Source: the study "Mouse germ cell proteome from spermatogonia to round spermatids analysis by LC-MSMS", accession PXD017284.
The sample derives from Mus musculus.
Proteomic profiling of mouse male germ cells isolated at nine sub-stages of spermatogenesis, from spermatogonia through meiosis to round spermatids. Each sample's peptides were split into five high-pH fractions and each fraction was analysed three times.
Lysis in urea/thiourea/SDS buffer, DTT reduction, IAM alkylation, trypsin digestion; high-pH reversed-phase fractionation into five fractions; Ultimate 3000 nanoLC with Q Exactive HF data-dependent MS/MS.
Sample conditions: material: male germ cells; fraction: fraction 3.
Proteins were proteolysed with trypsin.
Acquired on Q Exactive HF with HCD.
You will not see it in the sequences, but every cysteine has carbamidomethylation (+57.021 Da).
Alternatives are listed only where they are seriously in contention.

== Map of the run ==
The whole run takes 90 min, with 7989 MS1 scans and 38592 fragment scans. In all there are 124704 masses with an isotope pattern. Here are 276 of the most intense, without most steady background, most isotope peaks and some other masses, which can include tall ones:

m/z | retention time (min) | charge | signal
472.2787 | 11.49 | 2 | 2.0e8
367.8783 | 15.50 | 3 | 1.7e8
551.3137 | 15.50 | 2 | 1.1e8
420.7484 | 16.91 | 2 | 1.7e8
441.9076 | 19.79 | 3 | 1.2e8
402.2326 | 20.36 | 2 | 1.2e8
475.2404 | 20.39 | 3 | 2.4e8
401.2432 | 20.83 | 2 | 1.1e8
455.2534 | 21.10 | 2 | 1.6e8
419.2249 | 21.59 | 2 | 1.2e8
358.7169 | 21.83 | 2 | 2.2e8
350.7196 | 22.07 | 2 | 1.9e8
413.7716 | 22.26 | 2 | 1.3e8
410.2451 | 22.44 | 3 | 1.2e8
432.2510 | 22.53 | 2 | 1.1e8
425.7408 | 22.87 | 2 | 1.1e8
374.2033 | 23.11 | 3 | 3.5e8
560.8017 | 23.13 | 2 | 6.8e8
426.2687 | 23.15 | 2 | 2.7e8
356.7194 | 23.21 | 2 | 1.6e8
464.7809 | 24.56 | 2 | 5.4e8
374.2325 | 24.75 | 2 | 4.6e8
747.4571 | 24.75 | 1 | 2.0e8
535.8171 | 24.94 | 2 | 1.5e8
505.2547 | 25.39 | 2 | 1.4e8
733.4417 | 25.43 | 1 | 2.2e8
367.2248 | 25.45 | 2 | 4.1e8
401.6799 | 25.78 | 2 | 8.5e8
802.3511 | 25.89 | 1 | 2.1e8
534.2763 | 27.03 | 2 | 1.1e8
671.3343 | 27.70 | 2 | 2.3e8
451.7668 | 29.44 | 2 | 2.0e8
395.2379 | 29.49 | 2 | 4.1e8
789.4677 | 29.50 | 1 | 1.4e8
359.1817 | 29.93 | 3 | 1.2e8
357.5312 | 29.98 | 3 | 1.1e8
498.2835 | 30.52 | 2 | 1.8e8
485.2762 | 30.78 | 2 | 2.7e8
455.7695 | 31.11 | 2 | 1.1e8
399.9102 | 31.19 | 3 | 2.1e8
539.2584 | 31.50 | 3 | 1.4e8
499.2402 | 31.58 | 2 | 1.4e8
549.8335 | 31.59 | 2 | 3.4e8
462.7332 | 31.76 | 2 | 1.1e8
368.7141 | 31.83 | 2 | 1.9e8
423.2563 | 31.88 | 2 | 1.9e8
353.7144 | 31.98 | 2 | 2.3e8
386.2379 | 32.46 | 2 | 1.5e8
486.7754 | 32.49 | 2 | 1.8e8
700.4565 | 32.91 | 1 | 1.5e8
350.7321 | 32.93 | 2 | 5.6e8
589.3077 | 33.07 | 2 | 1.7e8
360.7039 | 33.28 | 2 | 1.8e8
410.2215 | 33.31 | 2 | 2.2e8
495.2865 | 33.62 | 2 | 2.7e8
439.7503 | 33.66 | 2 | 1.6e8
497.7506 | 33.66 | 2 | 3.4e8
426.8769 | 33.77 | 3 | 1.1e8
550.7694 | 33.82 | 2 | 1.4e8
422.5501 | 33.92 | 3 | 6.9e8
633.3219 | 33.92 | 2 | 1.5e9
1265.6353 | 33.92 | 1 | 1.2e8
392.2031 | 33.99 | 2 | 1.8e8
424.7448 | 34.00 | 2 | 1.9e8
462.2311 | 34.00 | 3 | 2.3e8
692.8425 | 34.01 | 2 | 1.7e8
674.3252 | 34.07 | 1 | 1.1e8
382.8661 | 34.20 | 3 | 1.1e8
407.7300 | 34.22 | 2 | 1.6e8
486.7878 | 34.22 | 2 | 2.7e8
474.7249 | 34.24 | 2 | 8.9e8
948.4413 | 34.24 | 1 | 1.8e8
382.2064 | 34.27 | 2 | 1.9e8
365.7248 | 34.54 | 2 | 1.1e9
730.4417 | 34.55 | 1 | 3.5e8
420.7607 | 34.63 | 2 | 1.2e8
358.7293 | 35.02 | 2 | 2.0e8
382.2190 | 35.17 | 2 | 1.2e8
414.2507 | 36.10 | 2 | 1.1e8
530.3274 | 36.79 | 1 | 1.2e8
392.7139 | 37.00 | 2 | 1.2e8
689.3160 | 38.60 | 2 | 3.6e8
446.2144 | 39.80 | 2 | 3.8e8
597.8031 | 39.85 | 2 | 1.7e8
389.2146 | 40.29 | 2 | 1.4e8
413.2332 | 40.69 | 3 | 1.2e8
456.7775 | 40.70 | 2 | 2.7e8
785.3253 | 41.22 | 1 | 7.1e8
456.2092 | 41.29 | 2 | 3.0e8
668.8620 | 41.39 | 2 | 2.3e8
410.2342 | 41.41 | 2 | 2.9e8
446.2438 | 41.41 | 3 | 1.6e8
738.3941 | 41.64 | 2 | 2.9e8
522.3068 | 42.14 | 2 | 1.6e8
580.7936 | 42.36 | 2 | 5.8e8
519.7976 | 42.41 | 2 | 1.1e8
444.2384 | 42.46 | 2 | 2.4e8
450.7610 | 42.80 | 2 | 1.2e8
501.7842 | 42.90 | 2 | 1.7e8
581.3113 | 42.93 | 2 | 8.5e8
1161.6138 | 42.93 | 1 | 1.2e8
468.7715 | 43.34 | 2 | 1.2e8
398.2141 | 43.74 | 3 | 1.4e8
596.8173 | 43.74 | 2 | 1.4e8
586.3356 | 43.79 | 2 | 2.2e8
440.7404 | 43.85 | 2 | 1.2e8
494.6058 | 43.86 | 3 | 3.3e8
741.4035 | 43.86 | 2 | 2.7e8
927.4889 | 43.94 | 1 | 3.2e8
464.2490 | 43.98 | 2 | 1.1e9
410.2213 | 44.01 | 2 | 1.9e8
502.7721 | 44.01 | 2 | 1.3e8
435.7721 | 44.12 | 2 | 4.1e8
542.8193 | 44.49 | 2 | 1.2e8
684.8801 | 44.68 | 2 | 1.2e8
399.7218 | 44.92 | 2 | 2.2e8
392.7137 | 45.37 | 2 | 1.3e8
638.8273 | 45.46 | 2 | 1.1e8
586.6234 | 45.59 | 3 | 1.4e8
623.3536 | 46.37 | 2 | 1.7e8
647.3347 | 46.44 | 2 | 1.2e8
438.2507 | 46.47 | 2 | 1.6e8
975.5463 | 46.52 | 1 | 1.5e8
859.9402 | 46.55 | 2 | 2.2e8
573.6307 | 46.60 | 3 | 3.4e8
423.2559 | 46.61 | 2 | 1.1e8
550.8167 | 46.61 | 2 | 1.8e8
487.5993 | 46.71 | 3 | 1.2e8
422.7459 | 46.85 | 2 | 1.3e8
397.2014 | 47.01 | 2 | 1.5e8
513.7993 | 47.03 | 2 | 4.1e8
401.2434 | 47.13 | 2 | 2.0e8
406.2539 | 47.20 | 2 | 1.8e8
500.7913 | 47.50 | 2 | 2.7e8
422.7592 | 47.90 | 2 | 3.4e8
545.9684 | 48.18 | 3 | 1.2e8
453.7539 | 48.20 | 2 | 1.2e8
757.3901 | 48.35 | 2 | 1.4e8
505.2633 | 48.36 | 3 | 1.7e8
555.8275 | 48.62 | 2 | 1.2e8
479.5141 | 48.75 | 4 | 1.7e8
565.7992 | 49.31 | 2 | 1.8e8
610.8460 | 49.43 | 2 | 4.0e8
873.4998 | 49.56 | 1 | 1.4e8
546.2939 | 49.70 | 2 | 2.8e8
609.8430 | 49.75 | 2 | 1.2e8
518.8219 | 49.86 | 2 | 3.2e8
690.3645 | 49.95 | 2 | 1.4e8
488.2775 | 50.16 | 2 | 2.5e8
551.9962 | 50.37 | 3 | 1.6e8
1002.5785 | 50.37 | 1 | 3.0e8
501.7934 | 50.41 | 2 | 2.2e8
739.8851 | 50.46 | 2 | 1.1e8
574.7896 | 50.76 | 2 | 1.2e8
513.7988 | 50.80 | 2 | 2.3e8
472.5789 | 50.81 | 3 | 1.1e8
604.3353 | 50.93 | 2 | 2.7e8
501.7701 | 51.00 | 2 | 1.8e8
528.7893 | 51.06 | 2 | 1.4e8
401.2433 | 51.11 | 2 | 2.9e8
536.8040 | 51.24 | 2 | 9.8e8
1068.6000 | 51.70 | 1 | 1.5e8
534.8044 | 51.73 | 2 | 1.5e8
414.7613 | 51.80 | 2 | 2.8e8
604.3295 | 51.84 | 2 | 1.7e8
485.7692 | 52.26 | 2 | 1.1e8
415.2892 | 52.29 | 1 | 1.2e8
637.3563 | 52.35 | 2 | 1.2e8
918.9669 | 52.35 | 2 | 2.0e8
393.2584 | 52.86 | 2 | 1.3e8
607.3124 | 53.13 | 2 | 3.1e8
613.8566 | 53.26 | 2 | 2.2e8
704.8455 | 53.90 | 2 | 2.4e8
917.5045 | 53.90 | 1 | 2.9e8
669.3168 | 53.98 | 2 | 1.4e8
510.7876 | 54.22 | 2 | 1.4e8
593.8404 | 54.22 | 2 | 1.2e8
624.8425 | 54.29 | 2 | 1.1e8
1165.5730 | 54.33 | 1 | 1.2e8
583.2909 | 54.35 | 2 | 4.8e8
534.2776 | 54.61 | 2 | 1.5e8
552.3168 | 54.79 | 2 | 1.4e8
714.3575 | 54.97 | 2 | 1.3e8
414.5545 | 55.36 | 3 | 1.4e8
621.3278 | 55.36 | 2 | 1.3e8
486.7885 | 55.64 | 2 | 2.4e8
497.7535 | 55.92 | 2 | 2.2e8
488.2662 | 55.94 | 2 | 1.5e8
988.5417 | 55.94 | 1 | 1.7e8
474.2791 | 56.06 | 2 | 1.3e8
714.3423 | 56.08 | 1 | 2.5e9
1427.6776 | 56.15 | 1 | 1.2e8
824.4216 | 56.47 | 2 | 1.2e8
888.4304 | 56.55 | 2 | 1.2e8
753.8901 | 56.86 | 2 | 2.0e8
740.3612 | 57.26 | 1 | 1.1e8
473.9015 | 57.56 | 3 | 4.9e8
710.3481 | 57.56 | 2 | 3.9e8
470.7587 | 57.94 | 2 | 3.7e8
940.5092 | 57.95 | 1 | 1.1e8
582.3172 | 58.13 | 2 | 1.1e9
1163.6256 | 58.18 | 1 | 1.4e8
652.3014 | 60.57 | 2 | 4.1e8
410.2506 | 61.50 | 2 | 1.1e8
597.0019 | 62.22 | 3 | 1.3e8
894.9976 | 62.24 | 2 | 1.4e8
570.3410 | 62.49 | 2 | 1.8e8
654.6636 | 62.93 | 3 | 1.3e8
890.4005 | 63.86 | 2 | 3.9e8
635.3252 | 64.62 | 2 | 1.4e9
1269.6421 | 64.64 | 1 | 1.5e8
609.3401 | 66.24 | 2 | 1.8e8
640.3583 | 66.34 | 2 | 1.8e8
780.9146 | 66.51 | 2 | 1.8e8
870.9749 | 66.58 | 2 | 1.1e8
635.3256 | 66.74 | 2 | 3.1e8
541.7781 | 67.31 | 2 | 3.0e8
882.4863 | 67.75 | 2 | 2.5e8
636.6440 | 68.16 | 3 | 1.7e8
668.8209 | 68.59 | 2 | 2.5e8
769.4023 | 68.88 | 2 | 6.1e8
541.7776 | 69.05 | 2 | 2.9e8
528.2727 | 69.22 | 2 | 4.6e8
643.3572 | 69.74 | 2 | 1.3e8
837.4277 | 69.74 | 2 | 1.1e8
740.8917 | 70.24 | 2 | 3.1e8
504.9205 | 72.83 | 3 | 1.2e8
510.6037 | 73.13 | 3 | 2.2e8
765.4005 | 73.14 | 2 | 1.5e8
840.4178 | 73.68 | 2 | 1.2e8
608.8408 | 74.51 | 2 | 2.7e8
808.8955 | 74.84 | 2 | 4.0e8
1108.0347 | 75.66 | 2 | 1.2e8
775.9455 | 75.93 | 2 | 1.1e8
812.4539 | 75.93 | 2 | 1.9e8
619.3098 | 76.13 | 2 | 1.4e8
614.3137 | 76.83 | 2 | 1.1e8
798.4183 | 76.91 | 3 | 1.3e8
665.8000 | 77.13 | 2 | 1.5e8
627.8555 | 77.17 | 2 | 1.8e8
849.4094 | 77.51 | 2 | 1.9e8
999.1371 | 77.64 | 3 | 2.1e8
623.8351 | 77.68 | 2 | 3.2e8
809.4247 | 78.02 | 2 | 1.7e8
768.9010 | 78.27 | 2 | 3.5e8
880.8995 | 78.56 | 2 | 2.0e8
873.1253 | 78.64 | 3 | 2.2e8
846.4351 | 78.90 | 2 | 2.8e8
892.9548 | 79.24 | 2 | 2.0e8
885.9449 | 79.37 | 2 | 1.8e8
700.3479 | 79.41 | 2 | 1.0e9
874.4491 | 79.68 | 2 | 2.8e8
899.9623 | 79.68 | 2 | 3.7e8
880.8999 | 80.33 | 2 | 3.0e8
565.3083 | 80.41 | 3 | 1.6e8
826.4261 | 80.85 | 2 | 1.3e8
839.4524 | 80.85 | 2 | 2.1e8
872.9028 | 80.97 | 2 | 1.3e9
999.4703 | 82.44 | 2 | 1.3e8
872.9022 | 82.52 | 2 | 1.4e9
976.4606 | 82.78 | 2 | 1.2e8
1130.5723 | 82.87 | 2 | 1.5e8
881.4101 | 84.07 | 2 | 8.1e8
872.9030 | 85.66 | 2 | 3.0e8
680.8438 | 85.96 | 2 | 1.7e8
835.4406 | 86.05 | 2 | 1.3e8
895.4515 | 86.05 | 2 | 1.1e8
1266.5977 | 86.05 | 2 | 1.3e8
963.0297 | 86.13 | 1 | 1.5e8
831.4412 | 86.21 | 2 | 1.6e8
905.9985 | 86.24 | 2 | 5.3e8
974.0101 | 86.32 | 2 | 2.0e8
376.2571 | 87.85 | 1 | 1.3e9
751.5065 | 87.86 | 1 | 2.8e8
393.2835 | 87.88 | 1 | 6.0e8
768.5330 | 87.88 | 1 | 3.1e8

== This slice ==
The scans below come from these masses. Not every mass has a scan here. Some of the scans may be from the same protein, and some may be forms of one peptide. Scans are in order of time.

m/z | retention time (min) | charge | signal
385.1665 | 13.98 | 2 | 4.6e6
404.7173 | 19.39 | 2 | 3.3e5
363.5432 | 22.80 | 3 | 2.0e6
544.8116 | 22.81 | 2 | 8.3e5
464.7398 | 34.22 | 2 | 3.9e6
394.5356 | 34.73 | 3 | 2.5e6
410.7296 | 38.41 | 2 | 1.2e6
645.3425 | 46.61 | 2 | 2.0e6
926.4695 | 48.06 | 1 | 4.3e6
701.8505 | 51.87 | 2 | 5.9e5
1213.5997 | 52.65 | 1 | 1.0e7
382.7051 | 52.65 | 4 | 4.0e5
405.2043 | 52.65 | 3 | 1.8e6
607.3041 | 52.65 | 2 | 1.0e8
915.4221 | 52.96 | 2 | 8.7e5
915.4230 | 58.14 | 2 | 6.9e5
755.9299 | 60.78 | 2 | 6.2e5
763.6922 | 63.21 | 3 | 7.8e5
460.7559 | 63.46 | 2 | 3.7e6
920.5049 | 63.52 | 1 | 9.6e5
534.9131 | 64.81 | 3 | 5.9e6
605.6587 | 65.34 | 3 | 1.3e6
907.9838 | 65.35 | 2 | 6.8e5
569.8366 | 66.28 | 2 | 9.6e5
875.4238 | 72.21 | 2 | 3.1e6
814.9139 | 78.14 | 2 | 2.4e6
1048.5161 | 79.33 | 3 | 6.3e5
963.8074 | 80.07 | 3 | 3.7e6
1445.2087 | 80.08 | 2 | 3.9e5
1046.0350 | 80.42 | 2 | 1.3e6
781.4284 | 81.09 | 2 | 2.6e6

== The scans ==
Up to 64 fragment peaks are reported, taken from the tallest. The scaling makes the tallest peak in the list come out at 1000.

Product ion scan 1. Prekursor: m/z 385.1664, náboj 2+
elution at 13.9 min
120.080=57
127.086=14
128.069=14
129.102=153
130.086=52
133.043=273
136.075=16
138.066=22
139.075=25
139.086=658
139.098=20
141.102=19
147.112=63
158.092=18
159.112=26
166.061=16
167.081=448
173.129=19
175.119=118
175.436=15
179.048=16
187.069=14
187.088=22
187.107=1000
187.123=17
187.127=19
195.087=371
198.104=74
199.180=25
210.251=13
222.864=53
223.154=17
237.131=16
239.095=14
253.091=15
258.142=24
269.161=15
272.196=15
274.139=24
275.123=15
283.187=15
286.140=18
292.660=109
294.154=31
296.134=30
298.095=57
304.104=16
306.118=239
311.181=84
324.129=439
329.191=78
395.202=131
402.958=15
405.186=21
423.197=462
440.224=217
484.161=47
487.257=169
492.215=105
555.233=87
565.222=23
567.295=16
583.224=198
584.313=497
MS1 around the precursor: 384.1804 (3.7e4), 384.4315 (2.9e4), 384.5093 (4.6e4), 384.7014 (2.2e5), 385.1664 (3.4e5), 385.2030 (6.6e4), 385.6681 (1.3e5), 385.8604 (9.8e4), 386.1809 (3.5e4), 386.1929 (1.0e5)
Match: HGEVCPA (confidence 0.80)
What each peak is:
| m/z | ion |
|---|---|
| 133.043 | imm. C(cam) |
| 187.069 | internal GE |
| 187.107 | y2 |
| 195.087 | b2 |
| 286.140 | internal GEV |
| 296.134 | a3 |
| 306.118 | b3-H2O |
| 324.129 | b3 |
| 395.202 | a4 |
| 405.186 | b4-H2O |
| 423.197 | b4 |
| 555.233 | a5 |
| 565.222 | b5-H2O |
| 583.224 | b5 |

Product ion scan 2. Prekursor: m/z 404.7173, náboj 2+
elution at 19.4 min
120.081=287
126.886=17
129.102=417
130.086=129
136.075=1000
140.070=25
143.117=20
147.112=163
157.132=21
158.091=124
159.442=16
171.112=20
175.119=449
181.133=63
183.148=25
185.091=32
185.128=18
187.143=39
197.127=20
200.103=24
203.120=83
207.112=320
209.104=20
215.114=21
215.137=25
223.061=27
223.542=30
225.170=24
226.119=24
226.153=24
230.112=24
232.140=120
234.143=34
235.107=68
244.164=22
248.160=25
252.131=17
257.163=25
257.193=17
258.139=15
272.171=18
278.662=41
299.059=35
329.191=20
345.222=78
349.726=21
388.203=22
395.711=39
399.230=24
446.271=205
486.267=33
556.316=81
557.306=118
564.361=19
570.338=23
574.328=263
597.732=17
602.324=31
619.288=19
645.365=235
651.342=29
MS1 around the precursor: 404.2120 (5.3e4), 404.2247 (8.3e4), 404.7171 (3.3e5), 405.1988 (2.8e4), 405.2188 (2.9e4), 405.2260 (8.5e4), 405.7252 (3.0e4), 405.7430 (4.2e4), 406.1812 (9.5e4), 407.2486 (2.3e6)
Match: YAQTLGR (confidence 0.99)
What each peak is:
| m/z | ion |
|---|---|
| 136.075 | imm. Y |
| 143.117 | internal LG-CO |
| 158.091 | y1-NH3 |
| 171.112 | internal LG |
| 175.119 | y1 |
| 187.143 | internal TL-CO |
| 197.127 | internal TL-H2O |
| 200.103 | internal AQ |
| 207.112 | a2 |
| 215.114 | y2-NH3 |
| 215.137 | internal TL |
| 230.112 | internal QT |
| 232.140 | y2 |
| 235.107 | b2 |
| 278.662 | y5-H2O++ |
| 345.222 | y3 |
| 395.711 | parent-H2O++ |
| 446.271 | y4 |
| 556.316 | y5-H2O |
| 557.306 | y5-NH3 |
| 574.328 | y5 |
| 645.365 | y6 |

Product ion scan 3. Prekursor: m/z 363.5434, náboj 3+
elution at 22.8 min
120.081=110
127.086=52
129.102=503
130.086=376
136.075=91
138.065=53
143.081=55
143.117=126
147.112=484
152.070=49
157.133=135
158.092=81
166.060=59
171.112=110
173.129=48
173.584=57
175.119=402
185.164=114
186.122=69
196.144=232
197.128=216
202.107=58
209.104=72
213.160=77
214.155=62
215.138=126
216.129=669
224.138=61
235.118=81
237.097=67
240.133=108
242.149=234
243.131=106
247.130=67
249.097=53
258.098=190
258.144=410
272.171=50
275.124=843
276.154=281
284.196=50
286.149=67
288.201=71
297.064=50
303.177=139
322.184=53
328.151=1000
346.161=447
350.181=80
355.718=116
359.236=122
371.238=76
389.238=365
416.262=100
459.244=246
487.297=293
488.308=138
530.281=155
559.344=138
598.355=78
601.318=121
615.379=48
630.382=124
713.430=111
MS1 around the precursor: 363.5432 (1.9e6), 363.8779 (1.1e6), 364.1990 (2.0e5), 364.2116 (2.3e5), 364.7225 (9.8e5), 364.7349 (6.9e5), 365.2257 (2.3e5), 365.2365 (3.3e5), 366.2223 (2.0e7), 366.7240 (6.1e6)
Match: HHAIAAVLEK (confidence 0.90)
What each peak is:
| m/z | ion |
|---|---|
| 129.102 | y1-H2O |
| 130.086 | y1-NH3 |
| 138.065 | b2++ |
| 143.081 | internal AA |
| 143.117 | internal AV-CO |
| 147.112 | y1 |
| 171.112 | internal AV |
| 173.584 | b3++ |
| 185.164 | internal VL-CO |
| 209.104 | internal HA |
| 213.160 | internal VL |
| 215.138 | internal LE-CO |
| 242.149 | internal AAV |
| 243.131 | internal LE |
| 247.130 | a2 |
| 258.144 | y2-H2O |
| 272.171 | y8+++ |
| 275.124 | b2 |
| 276.154 | y2 |
| 284.196 | internal AVL |
| 322.184 | internal HAI |
| 328.151 | b3-H2O |
| 346.161 | b3 |
| 389.238 | y3 |
| 459.244 | b4 |
| 488.308 | y4 |
| 530.281 | b5 |
| 559.344 | y5 |
| 601.318 | b6 |
| 630.382 | y6 |

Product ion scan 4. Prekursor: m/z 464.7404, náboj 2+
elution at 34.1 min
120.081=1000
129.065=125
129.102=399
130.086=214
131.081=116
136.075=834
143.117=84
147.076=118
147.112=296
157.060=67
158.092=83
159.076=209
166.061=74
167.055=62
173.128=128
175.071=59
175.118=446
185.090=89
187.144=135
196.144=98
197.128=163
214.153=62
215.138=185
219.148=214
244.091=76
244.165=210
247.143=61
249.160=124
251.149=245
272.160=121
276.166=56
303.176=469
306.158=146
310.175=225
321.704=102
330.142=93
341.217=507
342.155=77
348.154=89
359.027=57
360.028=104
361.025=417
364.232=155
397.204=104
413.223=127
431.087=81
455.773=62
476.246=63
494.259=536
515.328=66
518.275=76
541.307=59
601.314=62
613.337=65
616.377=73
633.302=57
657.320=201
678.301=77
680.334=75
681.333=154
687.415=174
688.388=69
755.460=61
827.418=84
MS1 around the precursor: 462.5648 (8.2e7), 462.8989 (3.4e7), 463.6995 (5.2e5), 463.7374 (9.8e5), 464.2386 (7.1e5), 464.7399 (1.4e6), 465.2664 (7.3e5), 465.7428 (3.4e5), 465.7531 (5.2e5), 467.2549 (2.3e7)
Match: TGLYPSYK (confidence 0.99)
What each peak is:
| m/z | ion |
|---|---|
| 129.102 | y1-H2O |
| 130.086 | y1-NH3 |
| 131.081 | a2 |
| 136.075 | imm. Y |
| 147.112 | y1 |
| 159.076 | b2 |
| 244.165 | a3 |
| 272.160 | b3 |
| 310.175 | y2 |
| 330.142 | internal YPS-H2O |
| 348.154 | internal YPS |
| 397.204 | y3 |
| 476.246 | y4-H2O |
| 494.259 | y4 |
| 657.320 | y5 |
| 827.418 | y7 |

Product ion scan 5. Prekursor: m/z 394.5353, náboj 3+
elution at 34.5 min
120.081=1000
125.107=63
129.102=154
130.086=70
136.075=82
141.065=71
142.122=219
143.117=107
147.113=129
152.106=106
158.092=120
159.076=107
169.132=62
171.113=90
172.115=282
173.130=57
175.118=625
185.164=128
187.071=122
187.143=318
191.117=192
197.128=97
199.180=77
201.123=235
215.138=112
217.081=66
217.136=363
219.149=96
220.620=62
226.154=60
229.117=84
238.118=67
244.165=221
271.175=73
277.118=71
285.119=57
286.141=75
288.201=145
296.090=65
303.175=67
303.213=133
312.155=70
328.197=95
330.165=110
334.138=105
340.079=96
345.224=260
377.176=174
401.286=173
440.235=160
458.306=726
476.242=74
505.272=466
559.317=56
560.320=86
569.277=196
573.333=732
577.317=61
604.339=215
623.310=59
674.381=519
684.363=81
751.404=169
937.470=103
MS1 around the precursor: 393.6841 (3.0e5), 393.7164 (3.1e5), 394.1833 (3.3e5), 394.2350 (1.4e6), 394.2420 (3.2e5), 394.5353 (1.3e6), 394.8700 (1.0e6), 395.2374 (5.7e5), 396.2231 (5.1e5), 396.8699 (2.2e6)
Match: MIGEFVSDRK (confidence 0.99)
What each peak is:
| m/z | ion |
|---|---|
| 120.081 | imm. F |
| 129.102 | y1-H2O |
| 130.086 | y1-NH3 |
| 147.113 | y1 |
| 217.136 | a2 |
| 303.213 | y2 |
| 334.138 | internal GEF |
| 505.272 | y4 |
| 604.339 | y5 |
| 751.404 | y6 |
| 937.470 | y8 |

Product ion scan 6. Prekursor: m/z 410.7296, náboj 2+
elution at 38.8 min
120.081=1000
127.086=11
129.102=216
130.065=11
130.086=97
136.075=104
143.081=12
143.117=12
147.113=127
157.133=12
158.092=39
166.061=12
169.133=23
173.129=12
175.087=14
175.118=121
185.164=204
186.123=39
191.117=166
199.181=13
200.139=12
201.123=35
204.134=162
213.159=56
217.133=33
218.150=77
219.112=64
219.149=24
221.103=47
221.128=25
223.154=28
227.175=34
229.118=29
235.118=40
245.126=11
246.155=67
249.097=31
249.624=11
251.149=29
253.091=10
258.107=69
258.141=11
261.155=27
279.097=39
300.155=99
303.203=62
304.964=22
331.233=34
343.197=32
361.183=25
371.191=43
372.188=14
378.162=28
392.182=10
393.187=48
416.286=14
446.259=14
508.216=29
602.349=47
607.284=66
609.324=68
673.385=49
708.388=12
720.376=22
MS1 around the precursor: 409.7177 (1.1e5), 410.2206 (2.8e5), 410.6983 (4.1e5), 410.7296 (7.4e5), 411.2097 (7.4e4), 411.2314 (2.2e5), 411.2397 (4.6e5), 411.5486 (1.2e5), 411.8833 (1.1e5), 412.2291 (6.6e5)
Match: FAADLVGK (confidence 0.99)
What each peak is:
| m/z | ion |
|---|---|
| 120.081 | imm. F |
| 129.102 | y1-H2O |
| 130.086 | y1-NH3 |
| 143.081 | internal AA |
| 147.113 | y1 |
| 185.164 | internal LV-CO |
| 186.123 | y2-H2O |
| 191.117 | a2 |
| 201.123 | internal DL-CO |
| 204.134 | y2 |
| 213.159 | internal LV |
| 219.112 | b2 |
| 229.118 | internal DL |
| 258.107 | internal AAD |
| 300.155 | internal ADL |
| 303.203 | y3 |
| 371.191 | internal AADL |
| 416.286 | y4 |
| 602.349 | y6 |
| 673.385 | y7 |

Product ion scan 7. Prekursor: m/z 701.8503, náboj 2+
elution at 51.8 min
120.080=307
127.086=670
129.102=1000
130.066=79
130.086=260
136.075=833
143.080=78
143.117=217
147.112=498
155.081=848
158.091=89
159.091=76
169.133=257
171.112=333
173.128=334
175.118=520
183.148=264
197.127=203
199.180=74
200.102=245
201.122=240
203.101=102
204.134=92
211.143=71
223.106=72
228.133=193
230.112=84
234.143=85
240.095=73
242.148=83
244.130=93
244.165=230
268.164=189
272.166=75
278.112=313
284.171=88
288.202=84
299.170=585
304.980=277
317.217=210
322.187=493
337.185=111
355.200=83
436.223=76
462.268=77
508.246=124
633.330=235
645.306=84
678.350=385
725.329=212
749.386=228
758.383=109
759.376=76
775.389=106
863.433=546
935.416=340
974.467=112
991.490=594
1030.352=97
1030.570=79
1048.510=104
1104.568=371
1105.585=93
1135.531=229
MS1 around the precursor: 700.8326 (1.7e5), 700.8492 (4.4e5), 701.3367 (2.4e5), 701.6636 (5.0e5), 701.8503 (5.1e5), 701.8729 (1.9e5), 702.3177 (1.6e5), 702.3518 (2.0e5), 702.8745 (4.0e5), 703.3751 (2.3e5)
Match: GPLSLCSNAADLGK (confidence 0.99)
What each peak is:
| m/z | ion |
|---|---|
| 127.086 | a2 |
| 129.102 | y1-H2O |
| 130.086 | y1-NH3 |
| 147.112 | y1 |
| 155.081 | b2 |
| 204.134 | y2 |
| 268.164 | b3 |
| 317.217 | y3 |
| 337.185 | b4-H2O |
| 355.200 | b4 |
| 775.389 | y8 |
| 935.416 | y9 |
| 1048.510 | y10 |
| 1135.531 | y11 |
Probable co-eluting peptide: VAQIQNAGLGEFR (2+), giving b2 171.112, y1 175.118, b3 299.170, y2 322.187, y4 508.246, y6 678.350, y7 749.386, y8 863.433, y9 991.490, y10 1104.568

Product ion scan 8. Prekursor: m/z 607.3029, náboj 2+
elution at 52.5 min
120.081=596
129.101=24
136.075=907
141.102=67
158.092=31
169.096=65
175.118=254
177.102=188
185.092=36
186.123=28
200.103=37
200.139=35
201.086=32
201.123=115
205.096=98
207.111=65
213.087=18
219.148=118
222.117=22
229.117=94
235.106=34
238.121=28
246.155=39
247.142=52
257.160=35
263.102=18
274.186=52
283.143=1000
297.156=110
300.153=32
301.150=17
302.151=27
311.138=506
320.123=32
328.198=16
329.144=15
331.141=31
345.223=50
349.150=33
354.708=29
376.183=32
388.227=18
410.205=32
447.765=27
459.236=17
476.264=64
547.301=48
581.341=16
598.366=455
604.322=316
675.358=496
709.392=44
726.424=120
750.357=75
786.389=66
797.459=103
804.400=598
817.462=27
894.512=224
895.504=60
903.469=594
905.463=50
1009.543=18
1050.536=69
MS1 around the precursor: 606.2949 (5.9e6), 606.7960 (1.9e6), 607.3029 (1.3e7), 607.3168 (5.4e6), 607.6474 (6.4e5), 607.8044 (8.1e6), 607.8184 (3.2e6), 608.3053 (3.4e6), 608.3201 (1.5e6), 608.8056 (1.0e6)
Match: YFVEAGAMAVR (confidence 0.99)
What each peak is:
| m/z | ion |
|---|---|
| 120.081 | imm. F |
| 136.075 | imm. Y |
| 158.092 | y1-NH3 |
| 175.118 | y1 |
| 200.103 | internal AGA |
| 201.086 | internal EA |
| 201.123 | internal VE-CO |
| 219.148 | internal FV-CO |
| 229.117 | internal VE |
| 247.142 | internal FV |
| 257.160 | y2-NH3 |
| 274.186 | y2 |
| 283.143 | a2 |
| 300.153 | internal VEA |
| 302.151 | internal MAV |
| 311.138 | b2 |
| 328.198 | y3-NH3 |
| 329.144 | internal EAGA |
| 331.141 | internal AGAM |
| 345.223 | y3 |
| 376.183 | internal FVE |
| 410.205 | b3 |
| 459.236 | y4-NH3 |
| 476.264 | y4 |
| 547.301 | y5 |
| 604.322 | y6 |
| 675.358 | y7 |
| 786.389 | y8-H2O |
| 804.400 | y8 |
| 903.469 | y9 |
| 1050.536 | y10 |

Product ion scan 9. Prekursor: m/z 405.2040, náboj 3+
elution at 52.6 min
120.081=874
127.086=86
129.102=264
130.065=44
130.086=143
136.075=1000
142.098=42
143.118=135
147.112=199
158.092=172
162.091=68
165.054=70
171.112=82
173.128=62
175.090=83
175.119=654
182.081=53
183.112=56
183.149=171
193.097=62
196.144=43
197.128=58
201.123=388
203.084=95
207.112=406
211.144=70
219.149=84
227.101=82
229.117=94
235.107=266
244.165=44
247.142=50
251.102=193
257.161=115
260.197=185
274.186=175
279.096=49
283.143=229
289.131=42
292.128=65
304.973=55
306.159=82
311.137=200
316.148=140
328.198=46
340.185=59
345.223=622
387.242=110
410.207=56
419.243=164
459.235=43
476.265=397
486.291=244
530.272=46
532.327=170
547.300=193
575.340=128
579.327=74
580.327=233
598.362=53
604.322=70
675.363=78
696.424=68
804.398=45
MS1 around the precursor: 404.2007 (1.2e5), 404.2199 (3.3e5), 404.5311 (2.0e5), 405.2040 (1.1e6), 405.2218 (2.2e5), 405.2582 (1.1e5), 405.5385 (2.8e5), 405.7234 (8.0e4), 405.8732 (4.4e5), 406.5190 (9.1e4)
The same neutral mass as scan 8, at another charge and at about the same time. Recurring here: that scan's y1, y2, y3, y4, y5, y6, y7 and y8.
Match: YFVEAGAMAVR (confidence 0.99)
What each peak is:
| m/z | ion |
|---|---|
| 120.081 | imm. F |
| 136.075 | imm. Y |
| 143.118 | internal AV-CO |
| 158.092 | y1-NH3 |
| 171.112 | internal AV |
| 175.090 | internal AM-CO |
| 175.119 | y1 |
| 201.123 | internal VE-CO |
| 203.084 | internal AM |
| 219.149 | internal FV-CO |
| 229.117 | internal VE |
| 247.142 | internal FV |
| 257.161 | y2-NH3 |
| 274.186 | y2 |
| 283.143 | a2 |
| 311.137 | b2 |
| 328.198 | y3-NH3 |
| 345.223 | y3 |
| 410.207 | b3 |
| 459.235 | y4-NH3 |
| 476.265 | y4 |
| 530.272 | y5-NH3 |
| 547.300 | y5 |
| 604.322 | y6 |
| 675.363 | y7 |
| 804.398 | y8 |

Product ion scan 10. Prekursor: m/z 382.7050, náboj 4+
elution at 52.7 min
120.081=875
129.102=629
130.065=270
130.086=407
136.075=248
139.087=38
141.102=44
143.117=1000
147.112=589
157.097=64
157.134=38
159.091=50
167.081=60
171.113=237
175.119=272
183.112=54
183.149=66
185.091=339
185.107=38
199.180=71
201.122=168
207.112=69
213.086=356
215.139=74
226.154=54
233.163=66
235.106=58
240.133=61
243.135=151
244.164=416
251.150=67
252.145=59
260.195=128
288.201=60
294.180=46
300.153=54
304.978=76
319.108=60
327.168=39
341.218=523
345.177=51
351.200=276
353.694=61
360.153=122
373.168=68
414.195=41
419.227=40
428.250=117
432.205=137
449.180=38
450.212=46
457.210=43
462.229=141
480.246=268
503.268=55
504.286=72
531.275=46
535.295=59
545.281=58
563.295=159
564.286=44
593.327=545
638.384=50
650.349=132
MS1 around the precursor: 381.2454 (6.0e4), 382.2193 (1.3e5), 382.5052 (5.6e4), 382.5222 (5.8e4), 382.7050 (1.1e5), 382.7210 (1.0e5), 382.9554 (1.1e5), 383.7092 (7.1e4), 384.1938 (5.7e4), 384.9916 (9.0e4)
Match: SKESVPDFPLSPPK (confidence 0.99)
What each peak is:
| m/z | ion |
|---|---|
| 120.081 | imm. F |
| 129.102 | y1-H2O |
| 130.086 | y1-NH3 |
| 147.112 | y1 |
| 171.113 | y3++ |
| 226.154 | y2-H2O |
| 244.164 | y2 |
| 327.168 | b3-H2O |
| 341.218 | y3 |
| 345.177 | b3 |
| 360.153 | internal PDF |
| 414.195 | b4-H2O |
| 428.250 | y4 |
| 432.205 | b4 |
| 457.210 | internal PDFP |
| 531.275 | b5 |
| 638.384 | y6 |

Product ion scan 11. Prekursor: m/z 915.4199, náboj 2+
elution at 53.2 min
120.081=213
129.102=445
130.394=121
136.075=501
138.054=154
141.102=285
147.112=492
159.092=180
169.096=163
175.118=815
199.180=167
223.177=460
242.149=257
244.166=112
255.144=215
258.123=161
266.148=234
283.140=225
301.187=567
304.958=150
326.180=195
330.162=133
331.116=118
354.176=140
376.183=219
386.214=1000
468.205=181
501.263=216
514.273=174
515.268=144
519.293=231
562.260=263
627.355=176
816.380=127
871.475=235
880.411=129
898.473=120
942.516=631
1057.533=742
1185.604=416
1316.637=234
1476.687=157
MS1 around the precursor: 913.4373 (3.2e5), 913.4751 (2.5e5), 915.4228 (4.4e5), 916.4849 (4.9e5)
Match: APGGACMQN(deam)AMLLQPNR (confidence 0.99)
What each peak is:
| m/z | ion |
|---|---|
| 141.102 | a2 |
| 169.096 | b2 |
| 175.118 | y1 |
| 242.149 | internal LQ |
| 255.144 | a4 |
| 283.140 | b4 |
| 326.180 | a5 |
| 354.176 | b5 |
| 386.214 | y3 |
| 514.273 | y4 |
| 627.355 | y5 |
| 871.475 | y7 |
| 942.516 | y8 |
| 1057.533 | y9 |
| 1185.604 | y10 |
| 1316.637 | y11 |
| 1476.687 | y12 |

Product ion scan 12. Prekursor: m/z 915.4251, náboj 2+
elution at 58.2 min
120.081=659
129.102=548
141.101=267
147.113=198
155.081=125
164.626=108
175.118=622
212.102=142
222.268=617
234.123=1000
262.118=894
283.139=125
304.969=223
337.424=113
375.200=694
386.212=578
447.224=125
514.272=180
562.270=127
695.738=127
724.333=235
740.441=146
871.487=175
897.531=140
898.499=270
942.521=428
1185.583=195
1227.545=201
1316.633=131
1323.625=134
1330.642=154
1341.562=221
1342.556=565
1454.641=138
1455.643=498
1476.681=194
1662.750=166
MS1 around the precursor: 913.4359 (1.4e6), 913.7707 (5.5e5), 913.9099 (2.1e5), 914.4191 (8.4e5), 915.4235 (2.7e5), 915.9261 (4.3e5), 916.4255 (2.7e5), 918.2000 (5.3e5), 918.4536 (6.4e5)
The same precursor as scan 11, but 5 min later. The peaks in common include that scan's y1, y3, y4, y7, y8, y10, y11 and y12.
Match: APGGACMQN(deam)AMLLQPNR (confidence 0.95)
What each peak is:
| m/z | ion |
|---|---|
| 141.101 | a2 |
| 175.118 | y1 |
| 212.102 | internal PGG |
| 283.139 | b4 |
| 386.212 | y3 |
| 514.272 | y4 |
| 740.441 | y6 |
| 871.487 | y7 |
| 942.521 | y8 |
| 1185.583 | y10 |
| 1316.633 | y11 |
| 1476.681 | y12 |

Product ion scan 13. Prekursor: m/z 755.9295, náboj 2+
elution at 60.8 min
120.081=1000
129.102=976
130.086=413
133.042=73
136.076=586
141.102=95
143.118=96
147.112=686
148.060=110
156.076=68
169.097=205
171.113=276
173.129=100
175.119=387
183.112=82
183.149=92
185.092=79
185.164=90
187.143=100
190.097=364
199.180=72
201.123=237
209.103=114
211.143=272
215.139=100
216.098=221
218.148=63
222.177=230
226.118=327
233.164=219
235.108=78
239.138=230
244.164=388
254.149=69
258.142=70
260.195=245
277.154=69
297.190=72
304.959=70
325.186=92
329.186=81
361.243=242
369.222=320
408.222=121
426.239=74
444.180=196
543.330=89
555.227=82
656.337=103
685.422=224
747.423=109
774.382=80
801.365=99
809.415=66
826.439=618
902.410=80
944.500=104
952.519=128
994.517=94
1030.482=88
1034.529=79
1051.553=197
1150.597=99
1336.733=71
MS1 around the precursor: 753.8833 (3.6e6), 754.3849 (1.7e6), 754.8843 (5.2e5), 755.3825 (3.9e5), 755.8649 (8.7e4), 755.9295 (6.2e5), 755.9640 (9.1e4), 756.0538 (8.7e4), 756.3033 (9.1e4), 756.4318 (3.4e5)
Match: not identified

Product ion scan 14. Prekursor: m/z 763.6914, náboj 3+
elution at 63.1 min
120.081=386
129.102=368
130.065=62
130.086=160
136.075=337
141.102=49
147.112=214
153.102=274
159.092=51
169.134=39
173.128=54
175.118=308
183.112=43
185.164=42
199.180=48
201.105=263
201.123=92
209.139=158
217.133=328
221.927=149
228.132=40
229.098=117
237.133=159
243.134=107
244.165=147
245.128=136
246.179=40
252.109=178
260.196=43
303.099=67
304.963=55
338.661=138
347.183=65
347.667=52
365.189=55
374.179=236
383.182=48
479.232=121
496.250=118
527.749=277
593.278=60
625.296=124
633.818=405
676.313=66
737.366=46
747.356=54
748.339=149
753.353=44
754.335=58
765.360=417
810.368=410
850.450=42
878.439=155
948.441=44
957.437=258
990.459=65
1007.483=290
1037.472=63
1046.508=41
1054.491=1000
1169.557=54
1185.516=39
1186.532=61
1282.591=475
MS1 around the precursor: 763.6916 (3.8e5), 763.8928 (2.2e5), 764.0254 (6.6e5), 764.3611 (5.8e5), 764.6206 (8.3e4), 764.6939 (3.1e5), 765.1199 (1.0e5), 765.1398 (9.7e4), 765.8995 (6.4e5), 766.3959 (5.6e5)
Match: HNLNNTALEPMPFGQESSFR (confidence 0.99)
What each peak is:
| m/z | ion |
|---|---|
| 120.081 | imm. F |
| 175.118 | y1 |
| 201.105 | internal PM-CO |
| 217.133 | internal PF-CO |
| 228.132 | internal NL |
| 229.098 | internal PM |
| 243.134 | internal LE |
| 245.128 | internal PF |
| 252.109 | b2 |
| 338.661 | b6-H2O++ |
| 347.183 | b3-H2O |
| 347.667 | b6++ |
| 365.189 | b3 |
| 374.179 | b7-H2O++ |
| 383.182 | b7++ |
| 479.232 | b4 |
| 496.250 | y4 |
| 527.749 | y9++ |
| 593.278 | b5 |
| 625.296 | y5 |
| 676.313 | b6-H2O |
| 737.366 | a7 |
| 747.356 | b7-H2O |
| 748.339 | b7-NH3 |
| 753.353 | y6 |
| 754.335 | y13-NH3++ |
| 765.360 | b7 |
| 810.368 | y7 |
| 850.450 | a8 |
| 878.439 | b8 |
| 957.437 | y8 |
| 990.459 | b9-NH3 |
| 1007.483 | b9 |
| 1037.472 | y9-NH3 |
| 1054.491 | y9 |
| 1185.516 | y10 |
| 1282.591 | y11 |

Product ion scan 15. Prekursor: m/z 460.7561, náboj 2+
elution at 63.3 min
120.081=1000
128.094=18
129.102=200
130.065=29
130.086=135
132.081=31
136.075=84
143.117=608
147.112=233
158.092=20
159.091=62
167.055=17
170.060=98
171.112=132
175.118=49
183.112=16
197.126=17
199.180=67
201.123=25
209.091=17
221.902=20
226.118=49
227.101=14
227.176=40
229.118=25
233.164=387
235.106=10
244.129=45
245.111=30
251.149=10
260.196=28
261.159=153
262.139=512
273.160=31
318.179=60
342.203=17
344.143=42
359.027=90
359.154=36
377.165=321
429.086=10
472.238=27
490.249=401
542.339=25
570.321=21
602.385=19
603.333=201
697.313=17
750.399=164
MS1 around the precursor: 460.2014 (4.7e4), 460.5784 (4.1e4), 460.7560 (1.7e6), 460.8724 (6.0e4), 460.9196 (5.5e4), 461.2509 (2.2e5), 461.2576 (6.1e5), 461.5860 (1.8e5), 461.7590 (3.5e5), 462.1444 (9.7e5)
Match: GLFIIDDK (confidence 0.99)
What each peak is:
| m/z | ion |
|---|---|
| 120.081 | imm. F |
| 129.102 | y1-H2O |
| 130.086 | y1-NH3 |
| 143.117 | a2 |
| 147.112 | y1 |
| 171.112 | b2 |
| 199.180 | internal II-CO |
| 201.123 | internal ID-CO |
| 227.176 | internal II |
| 229.118 | internal ID |
| 233.164 | internal LF-CO |
| 244.129 | y2-H2O |
| 245.111 | y2-NH3 |
| 261.159 | internal LF |
| 262.139 | y2 |
| 318.179 | b3 |
| 342.203 | internal IID |
| 344.143 | internal IDD |
| 359.154 | y3-H2O |
| 377.165 | y3 |
| 472.238 | y4-H2O |
| 490.249 | y4 |
| 603.333 | y5 |
| 750.399 | y6 |

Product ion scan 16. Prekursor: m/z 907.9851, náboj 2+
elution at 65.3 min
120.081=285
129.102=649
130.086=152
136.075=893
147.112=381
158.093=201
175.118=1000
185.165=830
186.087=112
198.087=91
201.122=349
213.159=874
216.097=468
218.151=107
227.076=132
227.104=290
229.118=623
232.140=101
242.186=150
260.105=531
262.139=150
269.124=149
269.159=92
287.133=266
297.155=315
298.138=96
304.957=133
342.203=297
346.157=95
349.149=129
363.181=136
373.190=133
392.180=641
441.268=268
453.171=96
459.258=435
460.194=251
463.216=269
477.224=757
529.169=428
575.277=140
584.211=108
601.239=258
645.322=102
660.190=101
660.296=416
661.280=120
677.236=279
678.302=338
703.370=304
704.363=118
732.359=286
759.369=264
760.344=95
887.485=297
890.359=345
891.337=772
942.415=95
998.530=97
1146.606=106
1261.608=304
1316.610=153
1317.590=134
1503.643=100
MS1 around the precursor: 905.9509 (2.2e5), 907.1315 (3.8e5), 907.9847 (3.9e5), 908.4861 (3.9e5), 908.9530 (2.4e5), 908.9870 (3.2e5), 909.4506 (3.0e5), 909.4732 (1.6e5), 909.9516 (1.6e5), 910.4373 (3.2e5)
Match: VLLDLDMQAIKDNQAK (confidence 0.99)
What each peak is:
| m/z | ion |
|---|---|
| 129.102 | y1-H2O |
| 130.086 | y1-NH3 |
| 147.112 | y1 |
| 185.165 | a2 |
| 201.122 | y2-NH3 |
| 213.159 | b2 |
| 218.151 | y2 |
| 342.203 | internal LLD |
| 441.268 | b4 |
| 575.277 | y5 |
| 703.370 | y6 |
| 887.485 | y8 |
| 998.530 | y9-NH3 |
| 1146.606 | y10 |
| 1261.608 | y11 |

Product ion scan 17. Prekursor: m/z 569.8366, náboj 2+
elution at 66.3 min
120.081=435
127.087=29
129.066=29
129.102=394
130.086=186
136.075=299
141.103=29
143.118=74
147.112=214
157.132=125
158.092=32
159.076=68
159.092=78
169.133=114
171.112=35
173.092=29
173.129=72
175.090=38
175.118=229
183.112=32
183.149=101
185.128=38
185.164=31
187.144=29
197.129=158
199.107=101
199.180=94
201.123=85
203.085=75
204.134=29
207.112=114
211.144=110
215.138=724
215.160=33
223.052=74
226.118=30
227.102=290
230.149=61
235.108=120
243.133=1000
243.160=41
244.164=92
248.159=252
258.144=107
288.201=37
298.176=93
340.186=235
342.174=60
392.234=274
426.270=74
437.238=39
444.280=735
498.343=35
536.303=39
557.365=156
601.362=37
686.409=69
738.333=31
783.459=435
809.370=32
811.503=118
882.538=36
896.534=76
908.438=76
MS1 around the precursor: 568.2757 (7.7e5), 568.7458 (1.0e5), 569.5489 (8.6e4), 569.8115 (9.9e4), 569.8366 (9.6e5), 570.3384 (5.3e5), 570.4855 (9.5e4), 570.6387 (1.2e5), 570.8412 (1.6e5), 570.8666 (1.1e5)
Match: LELPEIPVTK (confidence 0.99)
What each peak is:
| m/z | ion |
|---|---|
| 129.102 | y1-H2O |
| 130.086 | y1-NH3 |
| 147.112 | y1 |
| 169.133 | internal PV-CO |
| 173.129 | internal VT-CO |
| 183.112 | internal VT-H2O |
| 183.149 | internal LP-CO |
| 197.129 | internal PV |
| 199.107 | internal PE-CO |
| 201.123 | internal VT |
| 211.144 | internal LP |
| 215.138 | a2 |
| 227.102 | internal PE |
| 230.149 | y2-H2O |
| 243.133 | b2 |
| 248.159 | y2 |
| 298.176 | internal PVT |
| 340.186 | internal ELP |
| 392.234 | y7++ |
| 426.270 | y4-H2O |
| 437.238 | internal PEIP |
| 444.280 | y4 |
| 536.303 | internal PEIPV |
| 557.365 | y5 |
| 686.409 | y6 |
| 783.459 | y7 |
| 896.534 | y8 |

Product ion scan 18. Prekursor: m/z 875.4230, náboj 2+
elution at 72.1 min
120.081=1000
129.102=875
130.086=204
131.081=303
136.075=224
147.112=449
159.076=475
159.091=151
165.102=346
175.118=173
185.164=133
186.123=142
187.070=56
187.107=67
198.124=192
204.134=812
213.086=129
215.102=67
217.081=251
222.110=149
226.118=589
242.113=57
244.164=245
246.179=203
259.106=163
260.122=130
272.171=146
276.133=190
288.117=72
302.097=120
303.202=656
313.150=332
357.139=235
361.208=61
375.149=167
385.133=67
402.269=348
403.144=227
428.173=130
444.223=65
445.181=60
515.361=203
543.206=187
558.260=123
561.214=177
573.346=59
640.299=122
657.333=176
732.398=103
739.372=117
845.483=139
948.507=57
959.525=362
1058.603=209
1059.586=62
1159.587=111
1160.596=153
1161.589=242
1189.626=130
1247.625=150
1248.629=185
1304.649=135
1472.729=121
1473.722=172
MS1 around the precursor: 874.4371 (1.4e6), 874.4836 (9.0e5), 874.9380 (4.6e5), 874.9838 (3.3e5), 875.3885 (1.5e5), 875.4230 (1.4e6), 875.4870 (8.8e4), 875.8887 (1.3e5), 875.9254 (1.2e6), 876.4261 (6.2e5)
Match: SATDADMVNSGWLVVGK (confidence 0.99)
What each peak is:
| m/z | ion |
|---|---|
| 129.102 | y1-H2O |
| 130.086 | y1-NH3 |
| 131.081 | a2 |
| 147.112 | y1 |
| 159.076 | b2 |
| 159.091 | imm. W |
| 186.123 | y2-H2O |
| 187.070 | internal DA |
| 187.107 | y2-NH3 |
| 204.134 | y2 |
| 217.081 | internal TD |
| 242.113 | b3-H2O |
| 260.122 | b3 |
| 288.117 | internal ATD |
| 302.097 | internal DAD |
| 303.202 | y3 |
| 357.139 | b4-H2O |
| 375.149 | b4 |
| 402.269 | y4 |
| 403.144 | internal TDAD |
| 428.173 | b5-H2O |
| 444.223 | internal SGWL |
| 445.181 | internal NSGW |
| 543.206 | b6-H2O |
| 561.214 | b6 |
| 845.483 | y8 |
| 959.525 | y9 |
| 1058.603 | y10 |
| 1189.626 | y11 |
| 1304.649 | y12 |
| 1472.729 | y14-H2O |
| 1473.722 | y14-H2O isotope |

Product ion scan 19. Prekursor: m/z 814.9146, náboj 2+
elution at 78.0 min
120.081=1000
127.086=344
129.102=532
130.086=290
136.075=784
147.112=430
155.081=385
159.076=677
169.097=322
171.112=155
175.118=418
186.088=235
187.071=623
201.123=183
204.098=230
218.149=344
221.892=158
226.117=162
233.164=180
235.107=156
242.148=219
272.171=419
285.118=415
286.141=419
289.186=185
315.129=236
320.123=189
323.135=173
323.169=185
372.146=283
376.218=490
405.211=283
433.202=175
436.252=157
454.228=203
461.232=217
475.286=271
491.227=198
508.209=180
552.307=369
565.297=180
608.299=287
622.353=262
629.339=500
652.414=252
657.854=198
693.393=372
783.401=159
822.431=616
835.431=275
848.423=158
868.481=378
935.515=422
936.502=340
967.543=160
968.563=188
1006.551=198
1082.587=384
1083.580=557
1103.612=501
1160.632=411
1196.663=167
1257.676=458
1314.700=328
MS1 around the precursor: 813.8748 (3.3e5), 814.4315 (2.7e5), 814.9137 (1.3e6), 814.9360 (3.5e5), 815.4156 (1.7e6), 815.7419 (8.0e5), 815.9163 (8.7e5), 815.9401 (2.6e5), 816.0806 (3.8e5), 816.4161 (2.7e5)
Match: DAQGPGPALEAFVSAAK (confidence 0.99)
What each peak is:
| m/z | ion |
|---|---|
| 120.081 | imm. F |
| 127.086 | internal GP-CO |
| 129.102 | y1-H2O |
| 130.086 | y1-NH3 |
| 147.112 | y1 |
| 155.081 | internal GP |
| 159.076 | a2 |
| 169.097 | internal PA |
| 186.088 | internal QG |
| 187.071 | b2 |
| 201.123 | y2-NH3 |
| 218.149 | y2 |
| 226.117 | internal GPA |
| 289.186 | y3 |
| 315.129 | b3 |
| 323.169 | internal PGPA |
| 372.146 | b4 |
| 376.218 | y4 |
| 405.211 | internal AFVS |
| 436.252 | internal PGPAL |
| 475.286 | y5 |
| 508.209 | b6-H2O |
| 552.307 | y11++ |
| 565.297 | internal PGPALE |
| 622.353 | y6 |
| 629.339 | y13++ |
| 657.854 | y14++ |
| 693.393 | y7 |
| 822.431 | y8 |
| 935.515 | y9 |
| 1006.551 | y10 |
| 1103.612 | y11 |
| 1160.632 | y12 |
| 1257.676 | y13 |
| 1314.700 | y14 |

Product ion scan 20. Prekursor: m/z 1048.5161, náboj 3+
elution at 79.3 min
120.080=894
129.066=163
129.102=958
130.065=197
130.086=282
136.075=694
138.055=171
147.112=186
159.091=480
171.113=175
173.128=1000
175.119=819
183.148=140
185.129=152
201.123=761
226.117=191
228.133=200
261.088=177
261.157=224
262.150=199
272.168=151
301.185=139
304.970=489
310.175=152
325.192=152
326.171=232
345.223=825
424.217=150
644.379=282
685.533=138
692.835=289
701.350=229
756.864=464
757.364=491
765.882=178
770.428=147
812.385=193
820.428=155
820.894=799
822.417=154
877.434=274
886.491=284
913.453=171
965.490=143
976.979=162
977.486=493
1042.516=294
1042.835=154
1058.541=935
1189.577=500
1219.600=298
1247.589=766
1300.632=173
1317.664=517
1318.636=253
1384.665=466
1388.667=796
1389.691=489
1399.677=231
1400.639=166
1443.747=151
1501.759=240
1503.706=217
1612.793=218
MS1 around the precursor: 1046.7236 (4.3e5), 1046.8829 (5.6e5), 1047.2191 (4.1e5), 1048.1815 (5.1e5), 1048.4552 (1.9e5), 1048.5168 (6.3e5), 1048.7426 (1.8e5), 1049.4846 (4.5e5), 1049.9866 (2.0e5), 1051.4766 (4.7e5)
Match: WEFIRDGETIHQQLAQMGDLEAIDVAR at M+2 (confidence 0.90)
What each peak is:
| m/z | ion |
|---|---|
| 120.080 | imm. F |
| 159.091 | imm. W |
| 171.113 | internal VA |
| 175.119 | y1 |
| 185.129 | internal LA |
| 261.157 | internal FI |
| 345.223 | y3 |
| 644.379 | y6 |
| 692.835 | b11++ |
| 756.864 | b12++ |
| 757.364 | b12++ isotope |
| 812.385 | b13-NH3++ |
| 820.894 | b13++ |
| 877.434 | b14++ |
| 886.491 | y8 |
| 976.979 | b16++ |
| 977.486 | b16++ isotope |
| 1042.516 | b17++ |
| 1058.541 | y10 |
| 1189.577 | y11 |
| 1219.600 | a10 |
| 1247.589 | b10 |
| 1300.632 | y12-NH3 |
| 1317.664 | y12 |
| 1384.665 | b11 |
| 1388.667 | y13 |
| 1501.759 | y14 |
| 1612.793 | y15-NH3 |

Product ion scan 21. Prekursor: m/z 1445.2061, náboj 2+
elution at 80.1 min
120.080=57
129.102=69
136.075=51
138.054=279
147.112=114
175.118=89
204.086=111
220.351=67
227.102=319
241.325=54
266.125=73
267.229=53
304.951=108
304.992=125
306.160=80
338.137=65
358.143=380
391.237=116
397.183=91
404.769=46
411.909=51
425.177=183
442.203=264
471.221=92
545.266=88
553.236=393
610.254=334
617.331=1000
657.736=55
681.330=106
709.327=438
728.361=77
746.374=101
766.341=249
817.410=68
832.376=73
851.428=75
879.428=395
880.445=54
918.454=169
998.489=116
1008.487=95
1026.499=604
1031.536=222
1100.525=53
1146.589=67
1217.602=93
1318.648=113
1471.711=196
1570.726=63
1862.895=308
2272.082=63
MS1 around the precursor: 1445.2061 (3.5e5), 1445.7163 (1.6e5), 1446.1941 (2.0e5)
Match: GETHQGVGLFPSNFVTADLTAEPEMIK at M+1 (confidence 0.99)
What each peak is:
| m/z | ion |
|---|---|
| 120.080 | imm. F |
| 129.102 | y1-H2O |
| 147.112 | y1 |
| 227.102 | internal EP |
| 266.125 | internal HQ |
| 358.143 | internal PEM |
| 391.237 | y3 |
| 397.183 | a4 |
| 425.177 | b4 |
| 545.266 | internal PSNFV |
| 553.236 | b5 |
| 610.254 | b6 |
| 617.331 | y5 |
| 681.330 | a7 |
| 709.327 | b7 |
| 728.361 | y6-H2O |
| 746.374 | y6 |
| 766.341 | b8 |
| 817.410 | y7 |
| 879.428 | b9 |
| 918.454 | y8 |
| 1008.487 | b10-H2O |
| 1026.499 | b10 |
| 1031.536 | y9 |
| 1217.602 | y11 |
| 1318.648 | y12 |
| 1471.711 | b14 |
| 1862.895 | y17 |
| 2272.082 | b22 |

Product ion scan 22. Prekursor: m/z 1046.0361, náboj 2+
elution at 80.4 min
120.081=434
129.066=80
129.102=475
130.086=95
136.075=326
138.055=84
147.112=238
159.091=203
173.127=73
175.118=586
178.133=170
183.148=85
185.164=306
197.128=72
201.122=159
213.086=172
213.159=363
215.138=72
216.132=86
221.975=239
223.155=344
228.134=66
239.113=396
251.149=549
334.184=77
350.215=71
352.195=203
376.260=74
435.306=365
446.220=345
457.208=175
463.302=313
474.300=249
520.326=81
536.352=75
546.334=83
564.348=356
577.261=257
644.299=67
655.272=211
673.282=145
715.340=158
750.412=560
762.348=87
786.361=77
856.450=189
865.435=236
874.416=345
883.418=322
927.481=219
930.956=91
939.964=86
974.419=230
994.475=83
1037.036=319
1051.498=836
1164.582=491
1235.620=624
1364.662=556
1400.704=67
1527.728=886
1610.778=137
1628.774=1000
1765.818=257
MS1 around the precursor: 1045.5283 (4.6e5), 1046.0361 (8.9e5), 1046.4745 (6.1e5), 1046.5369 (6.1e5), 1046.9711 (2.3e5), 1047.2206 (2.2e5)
Match: LVLHTYEALGEDFESLVR (confidence 0.99)
What each peak is:
| m/z | ion |
|---|---|
| 120.081 | imm. F |
| 136.075 | imm. Y |
| 173.127 | internal SL-CO |
| 175.118 | y1 |
| 185.164 | a2 |
| 201.122 | internal SL |
| 213.159 | b2 |
| 223.155 | internal LH-CO |
| 239.113 | internal HT |
| 251.149 | internal LH |
| 334.184 | internal LHT-H2O |
| 350.215 | internal VLH |
| 352.195 | internal LHT |
| 435.306 | a4 |
| 463.302 | b4 |
| 474.300 | y4 |
| 536.352 | a5 |
| 546.334 | b5-H2O |
| 564.348 | b5 |
| 750.412 | y6 |
| 856.450 | b7 |
| 865.435 | y7 |
| 874.416 | y15-H2O++ |
| 883.418 | y15++ |
| 927.481 | b8 |
| 930.956 | y16-H2O++ |
| 939.964 | y16++ |
| 994.475 | y8 |
| 1037.036 | parent-H2O++ |
| 1051.498 | y9 |
| 1164.582 | y10 |
| 1235.620 | y11 |
| 1364.662 | y12 |
| 1527.728 | y13 |
| 1610.778 | y14-H2O |
| 1628.774 | y14 |
| 1765.818 | y15 |

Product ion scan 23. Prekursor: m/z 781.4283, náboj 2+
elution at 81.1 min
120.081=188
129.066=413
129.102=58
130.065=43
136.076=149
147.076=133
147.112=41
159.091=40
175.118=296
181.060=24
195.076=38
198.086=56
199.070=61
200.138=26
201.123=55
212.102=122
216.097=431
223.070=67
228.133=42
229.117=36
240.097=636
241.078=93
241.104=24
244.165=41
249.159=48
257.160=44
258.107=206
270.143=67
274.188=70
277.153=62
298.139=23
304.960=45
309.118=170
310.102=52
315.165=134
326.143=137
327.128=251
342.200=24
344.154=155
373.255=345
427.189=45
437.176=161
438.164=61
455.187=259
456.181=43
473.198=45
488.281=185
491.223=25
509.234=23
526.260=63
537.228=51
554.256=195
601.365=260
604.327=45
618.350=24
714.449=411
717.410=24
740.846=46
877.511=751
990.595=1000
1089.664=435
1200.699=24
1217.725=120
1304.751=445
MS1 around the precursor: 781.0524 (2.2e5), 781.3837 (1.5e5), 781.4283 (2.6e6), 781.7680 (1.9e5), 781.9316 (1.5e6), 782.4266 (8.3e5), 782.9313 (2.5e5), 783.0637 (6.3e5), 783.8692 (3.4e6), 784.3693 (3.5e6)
Match: EQSQVLYLLDVVR (confidence 0.99)
What each peak is:
| m/z | ion |
|---|---|
| 136.076 | imm. Y |
| 175.118 | y1 |
| 198.086 | internal QS-H2O |
| 200.138 | internal QV-CO |
| 201.123 | internal LD-CO |
| 216.097 | internal QS |
| 228.133 | internal QV |
| 229.117 | internal LD |
| 240.097 | b2-H2O |
| 241.078 | b2-NH3 |
| 249.159 | internal LY-CO |
| 257.160 | y2-NH3 |
| 258.107 | b2 |
| 274.188 | y2 |
| 277.153 | internal LY |
| 315.165 | internal SQV |
| 326.143 | internal QSQ-H2O |
| 327.128 | b3-H2O |
| 342.200 | internal LLD |
| 344.154 | internal QSQ |
| 373.255 | y3 |
| 455.187 | b4-H2O |
| 473.198 | b4 |
| 488.281 | y4 |
| 554.256 | b5-H2O |
| 601.365 | y5 |
| 714.449 | y6 |
| 877.511 | y7 |
| 990.595 | y8 |
| 1089.664 | y9 |
| 1200.699 | y10-NH3 |
| 1217.725 | y10 |
| 1304.751 | y11 |

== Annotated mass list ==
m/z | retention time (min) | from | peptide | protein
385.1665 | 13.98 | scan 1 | HGEVCPA (uncertain) | Prdx1 (or a close relative), if the peptide is right
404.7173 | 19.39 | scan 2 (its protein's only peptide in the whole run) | YAQTLGR | Dbf4 (rests on one peptide)
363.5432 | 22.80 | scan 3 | HHAIAAVLEK | -
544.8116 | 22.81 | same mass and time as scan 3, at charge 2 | HHAIAAVLEK | -
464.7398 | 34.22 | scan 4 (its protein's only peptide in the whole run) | TGLYPSYK | Fut8 (rests on one peptide)
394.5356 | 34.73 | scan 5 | MIGEFVSDRK | Gbf1
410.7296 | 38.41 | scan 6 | FAADLVGK | Akap11
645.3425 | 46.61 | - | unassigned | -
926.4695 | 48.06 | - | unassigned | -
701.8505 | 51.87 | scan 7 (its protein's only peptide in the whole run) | GPLSLCSNAADLGK | Zbtb2 (rests on one peptide)
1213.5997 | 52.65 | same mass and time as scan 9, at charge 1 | YFVEAGAMAVR | Tcp1
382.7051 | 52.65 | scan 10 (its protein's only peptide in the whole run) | SKESVPDFPLSPPK | Stmn1 (rests on one peptide)
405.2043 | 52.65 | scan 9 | YFVEAGAMAVR | Tcp1
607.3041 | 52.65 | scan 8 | YFVEAGAMAVR | Tcp1
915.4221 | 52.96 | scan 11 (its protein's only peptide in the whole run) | APGGACMQN(deam)AMLLQPNR | Adprh (rests on one peptide)
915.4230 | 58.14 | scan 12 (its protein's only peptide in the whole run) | APGGACMQN(deam)AMLLQPNR | Adprh (rests on one peptide)
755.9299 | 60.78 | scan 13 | unassigned | -
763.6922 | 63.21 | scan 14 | HNLNNTALEPMPFGQESSFR | Akap11
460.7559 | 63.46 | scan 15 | GLFIIDDK | Prdx1 (or a close relative)
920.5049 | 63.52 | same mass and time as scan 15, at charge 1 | GLFIIDDK | Prdx1 (or a close relative)
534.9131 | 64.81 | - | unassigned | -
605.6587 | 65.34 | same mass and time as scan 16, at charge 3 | VLLDLDMQAIKDNQAK | Abca5
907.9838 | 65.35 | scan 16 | VLLDLDMQAIKDNQAK | Abca5
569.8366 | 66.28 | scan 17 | LELPEIPVTK | Akap11
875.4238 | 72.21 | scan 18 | SATDADMVNSGWLVVGK | Gbf1
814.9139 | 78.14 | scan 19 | DAQGPGPALEAFVSAAK | Urb1
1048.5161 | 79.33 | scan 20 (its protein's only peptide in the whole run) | WEFIRDGETIHQQLAQMGDLEAIDVAR at M+2 | Adprh (rests on one peptide)
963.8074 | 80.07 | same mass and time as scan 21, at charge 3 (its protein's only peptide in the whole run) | GETHQGVGLFPSNFVTADLTAEPEMIK at M+1 | Stam (rests on one peptide)
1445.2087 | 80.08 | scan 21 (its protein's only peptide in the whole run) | GETHQGVGLFPSNFVTADLTAEPEMIK at M+1 | Stam (rests on one peptide)
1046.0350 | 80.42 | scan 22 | LVLHTYEALGEDFESLVR | Haus4
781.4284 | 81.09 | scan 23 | EQSQVLYLLDVVR | Urb1

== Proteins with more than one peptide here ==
- Scans 5 and 18: 2 peptides of Golgi-specific brefeldin A-resistance guanine nucleotide exchange factor 1 (Gbf1, Q6DFZ1). These scans cover residues 750-759 and 1335-1351 of its 1861 residues.
- Scans 6, 14 and 17: 3 peptides of A kinase anchor protein 11 (Akap11, E9Q777). These scans cover residues 334-343, 548-555 and 1040-1059 of its 1894 residues.
- Scans 11, 12 and 20: 2 peptides of ADP-ribosylhydrolase ARH1 (Adprh, P54923). These scans cover residues 29-55 and 103-119 of its 362 residues.
- Scans 19 and 23: 2 peptides of Nucleolar pre-ribosomal-associated protein 1 (Urb1, Q571H0). These scans cover residues 41-57 and 1703-1715 of its 2274 residues.